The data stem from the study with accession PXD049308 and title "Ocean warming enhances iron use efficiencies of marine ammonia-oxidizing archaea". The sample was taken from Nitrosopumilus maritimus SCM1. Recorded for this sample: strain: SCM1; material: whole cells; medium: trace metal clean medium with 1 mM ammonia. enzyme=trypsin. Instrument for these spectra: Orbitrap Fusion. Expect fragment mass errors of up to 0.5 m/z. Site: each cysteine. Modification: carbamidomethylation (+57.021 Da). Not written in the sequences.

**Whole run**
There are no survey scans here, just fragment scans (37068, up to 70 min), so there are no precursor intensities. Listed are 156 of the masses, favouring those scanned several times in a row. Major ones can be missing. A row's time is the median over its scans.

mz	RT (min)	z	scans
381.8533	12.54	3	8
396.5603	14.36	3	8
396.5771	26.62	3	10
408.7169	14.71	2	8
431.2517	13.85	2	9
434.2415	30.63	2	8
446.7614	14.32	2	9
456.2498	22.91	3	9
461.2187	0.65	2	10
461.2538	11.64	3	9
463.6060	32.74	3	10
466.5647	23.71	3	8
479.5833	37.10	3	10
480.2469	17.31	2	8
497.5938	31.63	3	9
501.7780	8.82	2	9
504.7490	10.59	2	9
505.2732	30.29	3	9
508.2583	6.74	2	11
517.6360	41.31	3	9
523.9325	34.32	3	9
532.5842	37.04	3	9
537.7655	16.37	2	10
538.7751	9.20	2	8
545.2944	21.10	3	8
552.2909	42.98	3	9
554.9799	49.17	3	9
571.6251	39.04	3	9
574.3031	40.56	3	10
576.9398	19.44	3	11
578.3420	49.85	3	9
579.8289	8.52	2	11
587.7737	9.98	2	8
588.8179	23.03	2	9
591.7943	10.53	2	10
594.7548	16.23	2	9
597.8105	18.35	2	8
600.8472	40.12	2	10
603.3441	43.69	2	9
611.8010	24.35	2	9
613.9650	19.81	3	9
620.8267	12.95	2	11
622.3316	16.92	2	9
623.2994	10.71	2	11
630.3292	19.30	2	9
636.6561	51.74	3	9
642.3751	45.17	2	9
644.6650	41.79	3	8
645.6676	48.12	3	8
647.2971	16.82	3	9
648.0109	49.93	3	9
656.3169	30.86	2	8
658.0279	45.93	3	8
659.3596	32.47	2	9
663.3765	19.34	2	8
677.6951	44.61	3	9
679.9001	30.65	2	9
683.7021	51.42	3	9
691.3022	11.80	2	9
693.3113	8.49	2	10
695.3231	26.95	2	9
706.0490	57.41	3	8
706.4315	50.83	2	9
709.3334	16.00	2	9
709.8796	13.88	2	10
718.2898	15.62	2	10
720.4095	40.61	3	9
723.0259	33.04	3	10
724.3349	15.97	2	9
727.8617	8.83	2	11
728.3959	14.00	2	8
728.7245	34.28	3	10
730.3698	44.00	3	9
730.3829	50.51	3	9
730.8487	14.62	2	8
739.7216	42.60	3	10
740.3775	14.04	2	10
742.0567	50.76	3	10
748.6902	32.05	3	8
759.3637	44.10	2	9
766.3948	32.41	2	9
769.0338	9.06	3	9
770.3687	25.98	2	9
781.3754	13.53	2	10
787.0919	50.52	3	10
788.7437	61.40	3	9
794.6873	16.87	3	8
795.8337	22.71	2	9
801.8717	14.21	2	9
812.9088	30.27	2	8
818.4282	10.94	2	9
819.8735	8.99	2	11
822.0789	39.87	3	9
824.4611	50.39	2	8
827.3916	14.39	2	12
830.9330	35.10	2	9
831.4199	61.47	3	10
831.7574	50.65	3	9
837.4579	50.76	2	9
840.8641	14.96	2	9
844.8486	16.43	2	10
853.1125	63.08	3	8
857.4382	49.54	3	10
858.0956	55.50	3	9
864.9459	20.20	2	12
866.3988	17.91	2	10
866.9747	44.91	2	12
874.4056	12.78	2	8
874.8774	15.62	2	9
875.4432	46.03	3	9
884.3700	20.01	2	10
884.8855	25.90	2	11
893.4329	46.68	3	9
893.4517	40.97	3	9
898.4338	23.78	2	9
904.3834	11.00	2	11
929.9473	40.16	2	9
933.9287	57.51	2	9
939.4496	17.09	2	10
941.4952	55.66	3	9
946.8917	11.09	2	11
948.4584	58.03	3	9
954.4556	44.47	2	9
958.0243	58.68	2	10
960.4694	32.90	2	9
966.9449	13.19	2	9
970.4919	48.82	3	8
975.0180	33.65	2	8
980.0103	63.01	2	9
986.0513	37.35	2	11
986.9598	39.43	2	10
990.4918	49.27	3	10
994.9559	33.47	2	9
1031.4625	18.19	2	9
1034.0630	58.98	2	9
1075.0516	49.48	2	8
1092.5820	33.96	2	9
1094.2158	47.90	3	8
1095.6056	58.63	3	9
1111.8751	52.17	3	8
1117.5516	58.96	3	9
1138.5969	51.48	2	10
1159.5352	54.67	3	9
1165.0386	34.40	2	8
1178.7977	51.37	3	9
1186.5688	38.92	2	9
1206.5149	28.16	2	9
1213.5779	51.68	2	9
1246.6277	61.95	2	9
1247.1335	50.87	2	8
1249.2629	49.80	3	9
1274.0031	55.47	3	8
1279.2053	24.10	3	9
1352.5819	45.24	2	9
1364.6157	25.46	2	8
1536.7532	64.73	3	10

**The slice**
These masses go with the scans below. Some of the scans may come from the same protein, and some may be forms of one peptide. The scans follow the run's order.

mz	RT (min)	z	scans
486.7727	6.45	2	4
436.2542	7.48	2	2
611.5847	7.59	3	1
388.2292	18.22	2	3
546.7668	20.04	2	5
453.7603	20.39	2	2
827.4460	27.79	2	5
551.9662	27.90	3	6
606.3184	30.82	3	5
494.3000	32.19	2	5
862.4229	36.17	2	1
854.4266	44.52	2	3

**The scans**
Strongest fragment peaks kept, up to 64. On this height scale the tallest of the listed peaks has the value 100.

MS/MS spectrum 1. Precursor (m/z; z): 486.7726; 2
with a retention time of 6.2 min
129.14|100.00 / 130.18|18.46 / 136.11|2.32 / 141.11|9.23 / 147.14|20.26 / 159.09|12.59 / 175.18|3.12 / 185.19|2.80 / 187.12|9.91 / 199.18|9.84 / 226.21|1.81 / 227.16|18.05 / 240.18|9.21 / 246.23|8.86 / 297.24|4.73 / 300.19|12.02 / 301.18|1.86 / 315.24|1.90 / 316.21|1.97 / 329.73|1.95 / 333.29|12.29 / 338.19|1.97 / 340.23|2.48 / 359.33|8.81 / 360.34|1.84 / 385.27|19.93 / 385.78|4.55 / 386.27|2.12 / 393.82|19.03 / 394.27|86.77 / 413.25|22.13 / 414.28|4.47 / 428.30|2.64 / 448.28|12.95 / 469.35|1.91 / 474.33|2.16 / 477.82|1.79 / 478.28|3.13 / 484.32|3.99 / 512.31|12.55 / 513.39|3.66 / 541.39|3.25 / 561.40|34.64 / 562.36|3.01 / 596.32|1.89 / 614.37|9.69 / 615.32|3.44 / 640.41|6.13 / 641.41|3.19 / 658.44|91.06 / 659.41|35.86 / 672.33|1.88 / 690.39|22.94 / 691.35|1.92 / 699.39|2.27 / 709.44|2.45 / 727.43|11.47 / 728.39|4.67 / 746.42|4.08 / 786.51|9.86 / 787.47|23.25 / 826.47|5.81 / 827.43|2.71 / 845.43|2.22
ID: GEKPSDIVK
How sure: very strong
Source protein: 4-hydroxybutyrate--CoA ligase [ADP-forming] (Nmar_0206, A9A1Y1)
Interpreted peaks: 129.14 -> y1-H2O, 658.44 -> y6, 659.41 -> y6 M+1, 561.40 -> y5, 147.14 -> y1, 393.82 -> y7++, 159.09 -> a2, 727.43 -> b7, 187.12 -> b2, 786.51 -> y7, 614.37 -> b6, 246.23 -> y2, 359.33 -> y3, 640.41 -> y6-H2O, 826.47 -> b8, 297.24 -> b3-H2O, 728.39 -> b7 M+1, 615.32 -> b6 M+1, 562.36 -> y5 M+1, 827.43 -> b8 M+1, 709.44 -> b7-H2O, 699.39 -> a7, 474.33 -> y4, 315.24 -> b3, 596.32 -> b6-H2O, 360.34 -> y3 M+1

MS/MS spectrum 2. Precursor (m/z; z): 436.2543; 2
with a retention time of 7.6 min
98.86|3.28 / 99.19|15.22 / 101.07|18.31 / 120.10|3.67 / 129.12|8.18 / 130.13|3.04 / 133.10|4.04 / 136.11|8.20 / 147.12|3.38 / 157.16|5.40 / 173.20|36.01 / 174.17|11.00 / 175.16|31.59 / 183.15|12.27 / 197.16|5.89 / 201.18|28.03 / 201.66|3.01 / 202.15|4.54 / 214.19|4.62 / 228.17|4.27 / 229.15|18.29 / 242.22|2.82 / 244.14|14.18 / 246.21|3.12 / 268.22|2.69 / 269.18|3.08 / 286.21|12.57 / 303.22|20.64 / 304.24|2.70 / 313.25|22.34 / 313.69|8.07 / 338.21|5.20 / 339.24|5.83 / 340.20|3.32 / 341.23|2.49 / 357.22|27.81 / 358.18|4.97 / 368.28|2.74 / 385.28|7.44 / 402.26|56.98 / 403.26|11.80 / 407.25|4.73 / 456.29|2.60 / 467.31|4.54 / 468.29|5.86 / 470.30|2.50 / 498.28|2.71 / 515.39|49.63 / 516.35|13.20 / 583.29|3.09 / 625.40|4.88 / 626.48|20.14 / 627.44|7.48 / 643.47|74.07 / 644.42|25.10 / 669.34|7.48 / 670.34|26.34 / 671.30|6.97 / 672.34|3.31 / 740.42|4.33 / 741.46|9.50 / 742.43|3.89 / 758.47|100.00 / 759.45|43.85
ID: IDQIVQR
How sure: very strong
Source protein: Transcriptional regulator, AsnC family (Nmar_1001, A9A3G5)
Interpreted peaks: 758.47 -> y6, 643.47 -> y5, 402.26 -> y3, 515.39 -> y4, 759.45 -> y6 M+1, 175.16 -> y1, 201.18 -> a2, 357.22 -> b3, 644.42 -> y5 M+1, 303.22 -> y2, 626.48 -> y5-NH3, 229.15 -> b2, 516.35 -> y4 M+1, 286.21 -> y2-NH3, 403.26 -> y3 M+1, 741.46 -> y6-NH3, 627.44 -> y5-NH3 M+1, 385.28 -> y3-NH3, 339.24 -> b3-H2O, 157.16 -> y1-H2O, 358.18 -> b3 M+1, 625.40 -> y5-H2O, 740.42 -> y6-H2O, 742.43 -> y6-NH3 M+1, 470.30 -> b4

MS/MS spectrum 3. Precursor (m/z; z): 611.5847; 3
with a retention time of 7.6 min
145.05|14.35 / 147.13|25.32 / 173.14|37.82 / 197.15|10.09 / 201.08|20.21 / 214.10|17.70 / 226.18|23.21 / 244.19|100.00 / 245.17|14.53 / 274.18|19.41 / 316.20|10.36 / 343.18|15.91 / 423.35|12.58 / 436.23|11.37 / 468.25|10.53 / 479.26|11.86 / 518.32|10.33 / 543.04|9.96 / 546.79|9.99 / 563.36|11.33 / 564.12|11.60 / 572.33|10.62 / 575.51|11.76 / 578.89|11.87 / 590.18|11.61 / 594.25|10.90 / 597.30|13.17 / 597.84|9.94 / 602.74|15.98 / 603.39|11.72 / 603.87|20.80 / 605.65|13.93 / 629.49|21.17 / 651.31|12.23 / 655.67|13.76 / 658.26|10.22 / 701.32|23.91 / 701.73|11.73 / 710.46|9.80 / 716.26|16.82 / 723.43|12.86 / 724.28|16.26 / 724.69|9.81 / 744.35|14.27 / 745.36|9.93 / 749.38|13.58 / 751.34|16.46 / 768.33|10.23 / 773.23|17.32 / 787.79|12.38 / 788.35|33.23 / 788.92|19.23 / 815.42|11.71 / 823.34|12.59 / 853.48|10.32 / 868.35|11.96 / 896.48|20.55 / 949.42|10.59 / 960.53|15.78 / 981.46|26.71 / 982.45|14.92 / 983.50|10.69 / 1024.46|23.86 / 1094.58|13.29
ID: not identified

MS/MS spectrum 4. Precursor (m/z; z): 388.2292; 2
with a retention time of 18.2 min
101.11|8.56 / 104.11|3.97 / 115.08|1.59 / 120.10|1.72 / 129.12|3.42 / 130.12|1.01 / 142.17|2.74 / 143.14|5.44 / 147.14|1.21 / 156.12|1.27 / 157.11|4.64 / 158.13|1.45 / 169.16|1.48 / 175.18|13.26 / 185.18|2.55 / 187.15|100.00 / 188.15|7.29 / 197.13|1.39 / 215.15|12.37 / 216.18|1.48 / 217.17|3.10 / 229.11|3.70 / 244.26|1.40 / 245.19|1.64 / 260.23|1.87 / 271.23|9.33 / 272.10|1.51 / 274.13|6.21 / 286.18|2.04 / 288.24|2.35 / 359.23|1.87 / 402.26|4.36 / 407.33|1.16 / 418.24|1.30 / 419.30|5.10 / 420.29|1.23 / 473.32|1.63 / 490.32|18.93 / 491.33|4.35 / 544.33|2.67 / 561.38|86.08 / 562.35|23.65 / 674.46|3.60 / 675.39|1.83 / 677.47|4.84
ID: TLAAMIR
How sure: very strong
Source protein: 4-hydroxybutyrate--CoA ligase [ADP-forming] (Nmar_0206, A9A1Y1)
Interpreted peaks: 187.15 -> a2, 561.38 -> y5, 562.35 -> y5 M+1, 490.32 -> y4, 175.18 -> y1, 215.15 -> b2, 271.23 -> y2-NH3, 419.30 -> y3, 157.11 -> y1-H2O, 402.26 -> y3-NH3, 491.33 -> y4 M+1, 104.11 -> imm M, 674.46 -> y6, 544.33 -> y5-NH3, 288.24 -> y2, 286.18 -> b3, 675.39 -> y6 M+1, 420.29 -> y3 M+1

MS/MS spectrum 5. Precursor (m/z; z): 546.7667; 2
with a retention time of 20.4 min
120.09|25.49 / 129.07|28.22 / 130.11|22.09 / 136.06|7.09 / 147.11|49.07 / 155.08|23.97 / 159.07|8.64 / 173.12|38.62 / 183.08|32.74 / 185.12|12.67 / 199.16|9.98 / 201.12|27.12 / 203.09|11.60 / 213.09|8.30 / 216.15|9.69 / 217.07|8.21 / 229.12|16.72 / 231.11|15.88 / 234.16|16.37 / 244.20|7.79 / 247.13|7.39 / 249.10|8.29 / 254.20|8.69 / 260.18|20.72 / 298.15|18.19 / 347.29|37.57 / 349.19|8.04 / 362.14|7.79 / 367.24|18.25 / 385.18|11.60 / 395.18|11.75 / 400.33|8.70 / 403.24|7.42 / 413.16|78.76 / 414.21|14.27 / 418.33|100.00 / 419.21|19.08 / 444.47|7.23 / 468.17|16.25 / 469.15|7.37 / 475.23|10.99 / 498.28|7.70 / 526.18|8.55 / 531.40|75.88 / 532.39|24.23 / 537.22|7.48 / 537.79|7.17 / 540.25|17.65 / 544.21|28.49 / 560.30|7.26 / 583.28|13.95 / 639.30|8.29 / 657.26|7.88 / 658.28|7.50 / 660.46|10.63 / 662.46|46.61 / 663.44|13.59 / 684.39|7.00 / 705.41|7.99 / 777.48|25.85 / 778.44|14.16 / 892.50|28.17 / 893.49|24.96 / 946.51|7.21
ID: EADDMIASIK
How sure: very strong
Source protein: 4-hydroxybutyrate--CoA ligase [ADP-forming] (Nmar_0206, A9A1Y1)
Interpreted peaks: 418.33 -> y4, 413.16 -> b4-H2O, 531.40 -> y5, 147.11 -> y1, 662.46 -> y6, 173.12 -> a2, 347.29 -> y3, 183.08 -> b2-H2O, 544.21 -> b5-H2O, 129.07 -> y1-H2O, 892.50 -> y8, 201.12 -> b2, 777.48 -> y7, 532.39 -> y5 M+1, 260.18 -> y2, 419.21 -> y4 M+1, 298.15 -> b3-H2O, 414.21 -> b4-H2O M+1, 778.44 -> y7 M+1, 663.44 -> y6 M+1, 400.33 -> y4-H2O, 657.26 -> b6-H2O, 403.24 -> a4, 537.79 -> precursor-H2O++

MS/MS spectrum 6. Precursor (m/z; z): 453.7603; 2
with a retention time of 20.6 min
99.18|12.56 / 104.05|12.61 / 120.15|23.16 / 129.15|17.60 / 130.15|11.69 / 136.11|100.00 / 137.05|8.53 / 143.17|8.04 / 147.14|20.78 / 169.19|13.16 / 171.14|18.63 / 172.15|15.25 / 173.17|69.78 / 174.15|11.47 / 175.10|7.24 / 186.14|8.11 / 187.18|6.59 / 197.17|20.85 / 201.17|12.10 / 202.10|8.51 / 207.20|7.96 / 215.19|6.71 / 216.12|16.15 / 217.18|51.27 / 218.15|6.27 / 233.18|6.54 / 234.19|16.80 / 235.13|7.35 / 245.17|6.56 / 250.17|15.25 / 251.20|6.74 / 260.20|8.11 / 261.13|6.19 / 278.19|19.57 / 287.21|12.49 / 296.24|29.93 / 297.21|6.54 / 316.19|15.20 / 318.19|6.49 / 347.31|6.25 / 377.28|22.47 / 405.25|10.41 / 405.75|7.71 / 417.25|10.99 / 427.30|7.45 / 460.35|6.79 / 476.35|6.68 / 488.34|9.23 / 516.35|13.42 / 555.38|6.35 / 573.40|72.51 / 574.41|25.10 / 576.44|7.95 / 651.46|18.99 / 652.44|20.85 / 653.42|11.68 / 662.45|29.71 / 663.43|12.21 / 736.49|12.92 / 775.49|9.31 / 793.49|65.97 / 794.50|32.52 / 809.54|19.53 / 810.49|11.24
ID: IGYPVVMK
How sure: very strong
Source protein: 4-hydroxybutyrate--CoA ligase [ADP-forming] (Nmar_0206, A9A1Y1)
Interpreted peaks: 136.11 -> imm Y, 573.40 -> y5, 793.49 -> y7, 794.50 -> y7 M+1, 574.41 -> y5 M+1, 377.28 -> y3, 147.14 -> y1, 278.19 -> y2, 171.14 -> b2, 129.15 -> y1-H2O, 316.19 -> b3-H2O, 736.49 -> y6, 104.05 -> imm M, 287.21 -> y5++, 260.20 -> y2-H2O, 143.17 -> a2, 476.35 -> y4, 555.38 -> y5-H2O

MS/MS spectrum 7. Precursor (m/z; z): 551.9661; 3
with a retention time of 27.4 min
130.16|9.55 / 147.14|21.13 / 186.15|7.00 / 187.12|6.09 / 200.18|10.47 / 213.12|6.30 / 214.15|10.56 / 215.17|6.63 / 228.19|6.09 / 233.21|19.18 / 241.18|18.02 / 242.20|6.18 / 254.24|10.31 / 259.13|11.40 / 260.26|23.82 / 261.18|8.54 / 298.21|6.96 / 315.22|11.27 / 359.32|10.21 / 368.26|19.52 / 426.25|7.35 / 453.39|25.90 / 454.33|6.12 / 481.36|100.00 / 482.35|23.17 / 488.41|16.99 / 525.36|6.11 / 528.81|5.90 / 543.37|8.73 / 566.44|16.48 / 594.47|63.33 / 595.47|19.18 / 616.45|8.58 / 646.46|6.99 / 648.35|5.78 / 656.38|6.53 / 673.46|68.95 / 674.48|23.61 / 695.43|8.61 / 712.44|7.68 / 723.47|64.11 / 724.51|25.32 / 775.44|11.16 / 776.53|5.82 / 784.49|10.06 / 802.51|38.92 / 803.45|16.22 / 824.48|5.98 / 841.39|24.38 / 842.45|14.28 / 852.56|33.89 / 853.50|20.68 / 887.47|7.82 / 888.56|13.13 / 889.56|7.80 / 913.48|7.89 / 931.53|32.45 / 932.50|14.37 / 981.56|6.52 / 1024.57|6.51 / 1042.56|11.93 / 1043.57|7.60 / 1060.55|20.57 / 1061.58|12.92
ID: RPNLLEEEGQEVLK
How sure: very strong
Source protein: 4-hydroxybutyrate--CoA ligase [ADP-forming] (Nmar_0206, A9A1Y1)
Interpreted peaks: 481.36 -> b4, 673.46 -> y6, 723.47 -> b6, 594.47 -> b5, 802.51 -> y7, 852.56 -> b7, 931.53 -> y8, 453.39 -> a4, 724.51 -> b6 M+1, 260.26 -> y2, 674.48 -> y6 M+1, 482.35 -> b4 M+1, 147.14 -> y1, 853.50 -> b7 M+1, 1060.55 -> y9, 368.26 -> b3, 595.47 -> b5 M+1, 241.18 -> b4++, 488.41 -> y4, 566.44 -> a5, 803.45 -> y7 M+1, 932.50 -> y8 M+1, 1061.58 -> y9 M+1, 1042.56 -> y9-H2O, 254.24 -> b2, 359.32 -> y3, 784.49 -> y7-H2O, 130.16 -> y1-NH3, 616.45 -> y5, 913.48 -> y8-H2O, 656.38 -> y6-NH3, 981.56 -> b8, 648.35 -> b11++

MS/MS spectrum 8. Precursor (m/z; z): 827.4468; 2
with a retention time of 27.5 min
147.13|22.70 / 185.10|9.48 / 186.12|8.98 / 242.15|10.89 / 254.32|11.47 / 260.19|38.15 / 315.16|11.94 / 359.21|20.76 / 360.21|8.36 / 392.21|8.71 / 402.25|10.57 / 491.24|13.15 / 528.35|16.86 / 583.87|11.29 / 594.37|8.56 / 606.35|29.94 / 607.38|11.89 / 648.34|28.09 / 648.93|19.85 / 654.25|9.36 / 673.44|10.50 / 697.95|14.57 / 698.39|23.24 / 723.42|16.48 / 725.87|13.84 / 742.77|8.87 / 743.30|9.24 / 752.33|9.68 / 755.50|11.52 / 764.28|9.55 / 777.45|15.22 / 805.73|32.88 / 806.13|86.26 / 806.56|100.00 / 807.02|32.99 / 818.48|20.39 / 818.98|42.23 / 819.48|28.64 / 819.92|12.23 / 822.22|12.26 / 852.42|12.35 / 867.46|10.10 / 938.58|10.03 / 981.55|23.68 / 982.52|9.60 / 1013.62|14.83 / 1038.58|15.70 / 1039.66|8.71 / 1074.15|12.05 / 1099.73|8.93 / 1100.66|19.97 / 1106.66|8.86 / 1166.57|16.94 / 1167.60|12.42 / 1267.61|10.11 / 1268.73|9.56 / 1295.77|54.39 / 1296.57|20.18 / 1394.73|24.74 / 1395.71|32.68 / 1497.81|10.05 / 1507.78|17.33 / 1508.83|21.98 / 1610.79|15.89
The same neutral mass as scan 7, in a different charge state and at about the same time. Recurring here: that scan's b6, b7, b8, b11++, y1, y2, y3 and y6.
ID: RPNLLEEEGQEVLK
How sure: very strong
Source protein: 4-hydroxybutyrate--CoA ligase [ADP-forming] (Nmar_0206, A9A1Y1)
Interpreted peaks: 1295.77 -> b11, 260.19 -> y2, 648.34 -> b11++, 1394.73 -> b12, 981.55 -> b8, 147.13 -> y1, 359.21 -> y3, 818.48 -> precursor-H2O++, 1296.57 -> b11 M+1, 1507.78 -> b13, 1166.57 -> b10, 723.42 -> b6, 1038.58 -> b9, 697.95 -> b12++, 491.24 -> b8++, 1167.60 -> b10 M+1, 852.42 -> b7, 583.87 -> b10++, 242.15 -> y2-H2O, 673.44 -> y6, 1267.61 -> a11, 1497.81 -> y13, 982.52 -> b8 M+1, 1039.66 -> b9 M+1, 594.37 -> b5

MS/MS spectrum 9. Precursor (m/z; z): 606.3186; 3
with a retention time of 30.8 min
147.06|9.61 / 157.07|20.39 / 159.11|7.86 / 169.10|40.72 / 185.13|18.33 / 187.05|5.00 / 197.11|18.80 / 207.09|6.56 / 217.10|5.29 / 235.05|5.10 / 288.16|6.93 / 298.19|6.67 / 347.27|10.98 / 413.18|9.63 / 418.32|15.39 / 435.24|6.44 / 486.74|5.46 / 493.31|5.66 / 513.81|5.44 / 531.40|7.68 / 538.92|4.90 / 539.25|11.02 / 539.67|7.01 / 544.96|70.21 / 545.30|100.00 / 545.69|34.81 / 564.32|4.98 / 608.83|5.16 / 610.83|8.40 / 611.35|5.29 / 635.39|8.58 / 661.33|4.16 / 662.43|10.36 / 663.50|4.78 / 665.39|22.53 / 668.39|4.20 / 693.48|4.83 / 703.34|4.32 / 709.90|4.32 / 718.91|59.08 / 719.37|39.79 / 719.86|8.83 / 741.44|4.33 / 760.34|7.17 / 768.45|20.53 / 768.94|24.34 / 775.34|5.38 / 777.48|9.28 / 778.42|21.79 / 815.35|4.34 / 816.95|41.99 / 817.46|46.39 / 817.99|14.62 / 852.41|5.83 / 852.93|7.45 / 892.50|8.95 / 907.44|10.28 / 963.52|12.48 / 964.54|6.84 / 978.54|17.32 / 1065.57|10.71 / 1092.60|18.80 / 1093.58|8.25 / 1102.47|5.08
Relative to scan 5, this peptide measures about 724.42 Da heavier. The peaks in common include that scan's y1, y3, y4, y5, y6, y7 and y8.
ID: LAPVTDKEADDMIASIK
How sure: very strong
Source protein: 4-hydroxybutyrate--CoA ligase [ADP-forming] (Nmar_0206, A9A1Y1)
Interpreted peaks: 545.30 -> y15+++, 718.91 -> y13++, 816.95 -> y15++, 768.45 -> y14++, 157.07 -> a2, 1092.60 -> y10, 185.13 -> b2, 418.32 -> y4, 963.52 -> y9, 347.27 -> y3, 662.43 -> y6, 147.06 -> y1, 777.48 -> y7, 892.50 -> y8, 610.83 -> y11++, 1093.58 -> y10 M+1, 531.40 -> y5, 852.93 -> y16++, 964.54 -> y9 M+1, 663.50 -> y6 M+1, 709.90 -> y13-H2O++, 668.39 -> y12++

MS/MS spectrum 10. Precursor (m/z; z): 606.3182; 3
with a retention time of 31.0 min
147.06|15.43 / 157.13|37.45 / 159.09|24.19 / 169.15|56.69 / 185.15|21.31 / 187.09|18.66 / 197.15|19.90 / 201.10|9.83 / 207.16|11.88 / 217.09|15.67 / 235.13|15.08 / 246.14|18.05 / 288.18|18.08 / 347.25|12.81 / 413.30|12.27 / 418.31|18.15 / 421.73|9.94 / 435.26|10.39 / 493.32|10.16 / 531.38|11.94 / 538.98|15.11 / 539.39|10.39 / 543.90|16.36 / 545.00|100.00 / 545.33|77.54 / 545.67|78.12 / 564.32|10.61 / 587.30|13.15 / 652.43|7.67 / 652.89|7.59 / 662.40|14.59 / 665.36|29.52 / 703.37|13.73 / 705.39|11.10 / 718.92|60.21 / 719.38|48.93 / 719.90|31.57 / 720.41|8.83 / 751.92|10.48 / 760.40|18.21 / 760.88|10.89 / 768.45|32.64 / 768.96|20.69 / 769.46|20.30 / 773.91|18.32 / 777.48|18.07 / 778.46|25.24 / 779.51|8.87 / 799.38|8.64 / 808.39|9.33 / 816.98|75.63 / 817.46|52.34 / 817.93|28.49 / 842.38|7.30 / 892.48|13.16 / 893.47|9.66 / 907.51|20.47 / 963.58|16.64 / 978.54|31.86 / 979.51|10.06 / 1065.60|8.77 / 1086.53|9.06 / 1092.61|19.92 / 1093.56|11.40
The same precursor as scan 9 and at about the same time. Recurring here: scan 9's y7, y8, y9, y10, y13++, y14++, y15++ and y15+++.
ID: LAPVTDKEADDMIASIK
How sure: very strong
Source protein: 4-hydroxybutyrate--CoA ligase [ADP-forming] (Nmar_0206, A9A1Y1)
Interpreted peaks: 545.00 -> y15+++, 816.98 -> y15++, 718.92 -> y13++, 157.13 -> a2, 768.45 -> y14++, 185.15 -> b2, 907.51 -> b9-H2O, 1092.61 -> y10, 418.31 -> y4, 777.48 -> y7, 963.58 -> y9, 147.06 -> y1, 662.40 -> y6, 892.48 -> y8, 347.25 -> y3, 531.38 -> y5, 1093.56 -> y10 M+1, 893.47 -> y8 M+1

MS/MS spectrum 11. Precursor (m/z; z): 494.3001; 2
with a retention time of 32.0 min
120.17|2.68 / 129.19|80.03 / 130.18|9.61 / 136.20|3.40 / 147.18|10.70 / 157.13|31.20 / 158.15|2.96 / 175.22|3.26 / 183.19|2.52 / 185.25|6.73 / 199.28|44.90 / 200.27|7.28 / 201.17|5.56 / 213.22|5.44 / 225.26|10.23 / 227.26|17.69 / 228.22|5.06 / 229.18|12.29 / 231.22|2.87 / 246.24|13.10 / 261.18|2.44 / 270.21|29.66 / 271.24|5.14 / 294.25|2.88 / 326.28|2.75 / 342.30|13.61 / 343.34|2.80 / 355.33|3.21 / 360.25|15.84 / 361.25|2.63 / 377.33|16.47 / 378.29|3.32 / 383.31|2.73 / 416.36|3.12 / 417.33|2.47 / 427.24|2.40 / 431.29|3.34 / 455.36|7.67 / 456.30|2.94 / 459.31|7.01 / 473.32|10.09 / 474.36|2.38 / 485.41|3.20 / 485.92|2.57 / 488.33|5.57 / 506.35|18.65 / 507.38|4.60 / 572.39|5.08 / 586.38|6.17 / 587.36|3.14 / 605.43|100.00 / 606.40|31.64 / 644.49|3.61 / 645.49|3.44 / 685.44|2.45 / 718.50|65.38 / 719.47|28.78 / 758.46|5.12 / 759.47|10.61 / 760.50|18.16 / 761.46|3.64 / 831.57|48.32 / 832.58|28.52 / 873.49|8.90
ID: GVLIVEMVK
How sure: very strong
Source protein: 4-hydroxybutyrate--CoA ligase [ADP-forming] (Nmar_0206, A9A1Y1)
Interpreted peaks: 605.43 -> y5, 129.19 -> a2, 718.50 -> y6, 831.57 -> y7, 606.40 -> y5 M+1, 157.13 -> b2, 270.21 -> b3, 719.47 -> y6 M+1, 832.58 -> y7 M+1, 506.35 -> y4, 377.33 -> y3, 246.24 -> y2, 229.18 -> y2-NH3, 147.18 -> y1, 488.33 -> y4-H2O, 507.38 -> y4 M+1, 378.29 -> y3 M+1, 355.33 -> a4, 485.41 -> precursor-H2O++, 416.36 -> y7++, 383.31 -> b4

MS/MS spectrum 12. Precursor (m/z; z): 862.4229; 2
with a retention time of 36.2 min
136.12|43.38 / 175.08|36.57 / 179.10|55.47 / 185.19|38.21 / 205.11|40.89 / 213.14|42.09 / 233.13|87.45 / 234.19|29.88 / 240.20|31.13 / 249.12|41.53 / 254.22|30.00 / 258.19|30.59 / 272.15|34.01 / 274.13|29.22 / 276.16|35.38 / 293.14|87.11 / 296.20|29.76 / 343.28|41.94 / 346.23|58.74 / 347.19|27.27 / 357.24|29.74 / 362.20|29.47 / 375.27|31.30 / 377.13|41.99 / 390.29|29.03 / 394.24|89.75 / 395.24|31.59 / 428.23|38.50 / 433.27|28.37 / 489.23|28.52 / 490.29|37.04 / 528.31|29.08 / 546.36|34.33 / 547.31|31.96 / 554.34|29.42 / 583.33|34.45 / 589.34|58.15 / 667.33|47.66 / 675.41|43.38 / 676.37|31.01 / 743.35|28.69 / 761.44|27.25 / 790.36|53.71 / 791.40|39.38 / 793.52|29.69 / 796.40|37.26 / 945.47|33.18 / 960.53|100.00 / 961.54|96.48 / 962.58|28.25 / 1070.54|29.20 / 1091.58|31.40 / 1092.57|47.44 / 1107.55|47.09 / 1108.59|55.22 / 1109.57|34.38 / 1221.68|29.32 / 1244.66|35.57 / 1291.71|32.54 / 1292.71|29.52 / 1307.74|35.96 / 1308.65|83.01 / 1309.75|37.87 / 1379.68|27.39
ID: TMLASLM[+15.9949]GLDEGVTNR
How sure: moderate
Lower-ranked matches: TM[+15.9949]LASLMGLDEGVTNR (very weak)
Source protein: 4-hydroxybutyrate--CoA ligase [ADP-forming] (Nmar_0206, A9A1Y1)
Interpreted peaks for the first candidate: 960.53 -> y9, 233.13 -> b2, 346.23 -> b3, 589.34 -> a6, 790.36 -> y7, 1107.55 -> y10, 675.41 -> y6, 205.11 -> a2, 175.08 -> y1, 1307.74 -> y12, 546.36 -> y5, 793.52 -> a8, 554.34 -> y10++, 528.31 -> y5-H2O, 390.29 -> y3, 489.23 -> y4

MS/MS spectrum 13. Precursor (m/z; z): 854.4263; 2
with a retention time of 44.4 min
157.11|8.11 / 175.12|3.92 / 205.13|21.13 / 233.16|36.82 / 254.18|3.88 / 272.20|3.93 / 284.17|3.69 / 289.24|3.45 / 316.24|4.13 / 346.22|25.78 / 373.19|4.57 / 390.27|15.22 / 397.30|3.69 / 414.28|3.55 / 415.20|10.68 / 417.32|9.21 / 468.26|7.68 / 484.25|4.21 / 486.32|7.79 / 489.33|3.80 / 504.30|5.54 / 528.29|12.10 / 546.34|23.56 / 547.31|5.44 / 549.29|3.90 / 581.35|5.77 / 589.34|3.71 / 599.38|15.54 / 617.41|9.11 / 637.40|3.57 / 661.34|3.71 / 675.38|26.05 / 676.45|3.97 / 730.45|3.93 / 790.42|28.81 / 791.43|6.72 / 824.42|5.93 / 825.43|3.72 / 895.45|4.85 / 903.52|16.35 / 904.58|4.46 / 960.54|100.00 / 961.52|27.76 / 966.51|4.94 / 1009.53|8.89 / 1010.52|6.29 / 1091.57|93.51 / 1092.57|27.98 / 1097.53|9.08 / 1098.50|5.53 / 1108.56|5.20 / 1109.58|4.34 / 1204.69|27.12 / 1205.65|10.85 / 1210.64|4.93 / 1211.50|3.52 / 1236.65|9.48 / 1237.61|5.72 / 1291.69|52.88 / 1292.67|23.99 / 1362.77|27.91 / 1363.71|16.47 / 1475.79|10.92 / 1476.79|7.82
ID: TMLASLMGLDEGVTNR
How sure: very strong
Source protein: 4-hydroxybutyrate--CoA ligase [ADP-forming] (Nmar_0206, A9A1Y1)
Interpreted peaks: 960.54 -> y9, 1091.57 -> y10, 1291.69 -> y12, 233.16 -> b2, 790.42 -> y7, 1092.57 -> y10 M+1, 1362.77 -> y13, 961.52 -> y9 M+1, 1204.69 -> y11, 675.38 -> y6, 346.22 -> b3, 1292.67 -> y12 M+1, 546.34 -> y5, 205.13 -> a2, 1363.71 -> y13 M+1, 903.52 -> y8, 599.38 -> b6-H2O, 390.27 -> y3, 528.29 -> y5-H2O, 1475.79 -> y14, 1205.65 -> y11 M+1, 417.32 -> b4, 617.41 -> b6, 157.11 -> y1-H2O, 1476.79 -> y14 M+1, 486.32 -> b5-H2O, 791.43 -> y7 M+1, 504.30 -> b5, 547.31 -> y5 M+1, 373.19 -> y3-NH3, 904.58 -> y8 M+1, 676.45 -> y6 M+1, 272.20 -> y2-NH3, 730.45 -> b7-H2O, 175.12 -> y1, 489.33 -> y4, 589.34 -> a6, 637.40 -> y12-H2O++, 289.24 -> y2

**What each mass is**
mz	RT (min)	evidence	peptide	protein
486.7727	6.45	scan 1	GEKPSDIVK	Nmar_0206
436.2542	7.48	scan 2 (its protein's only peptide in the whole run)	IDQIVQR	Transcriptional regulator, AsnC family (A9A3G5) (rests on one peptide)
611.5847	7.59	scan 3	unassigned	-
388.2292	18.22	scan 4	TLAAMIR	Nmar_0206
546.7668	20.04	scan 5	EADDMIASIK	Nmar_0206
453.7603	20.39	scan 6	IGYPVVMK	Nmar_0206
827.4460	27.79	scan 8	RPNLLEEEGQEVLK	Nmar_0206
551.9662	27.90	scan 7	RPNLLEEEGQEVLK	Nmar_0206
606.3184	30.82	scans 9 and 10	LAPVTDKEADDMIASIK	Nmar_0206
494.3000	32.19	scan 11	GVLIVEMVK	Nmar_0206
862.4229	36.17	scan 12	TMLASLM[+15.9949]GLDEGVTNR (site uncertain)	Nmar_0206
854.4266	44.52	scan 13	TMLASLMGLDEGVTNR	Nmar_0206

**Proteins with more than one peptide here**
- Scans 1, 4, 5, 6, 7, 8, 9, 10, 11, 12 and 13: 8 peptides of 4-hydroxybutyrate--CoA ligase [ADP-forming] (Nmar_0206, A9A1Y1). These scans cover residues 407-422, 442-448, 482-495, 520-527, 574-582, 620-636 and 646-654 of its 698 residues.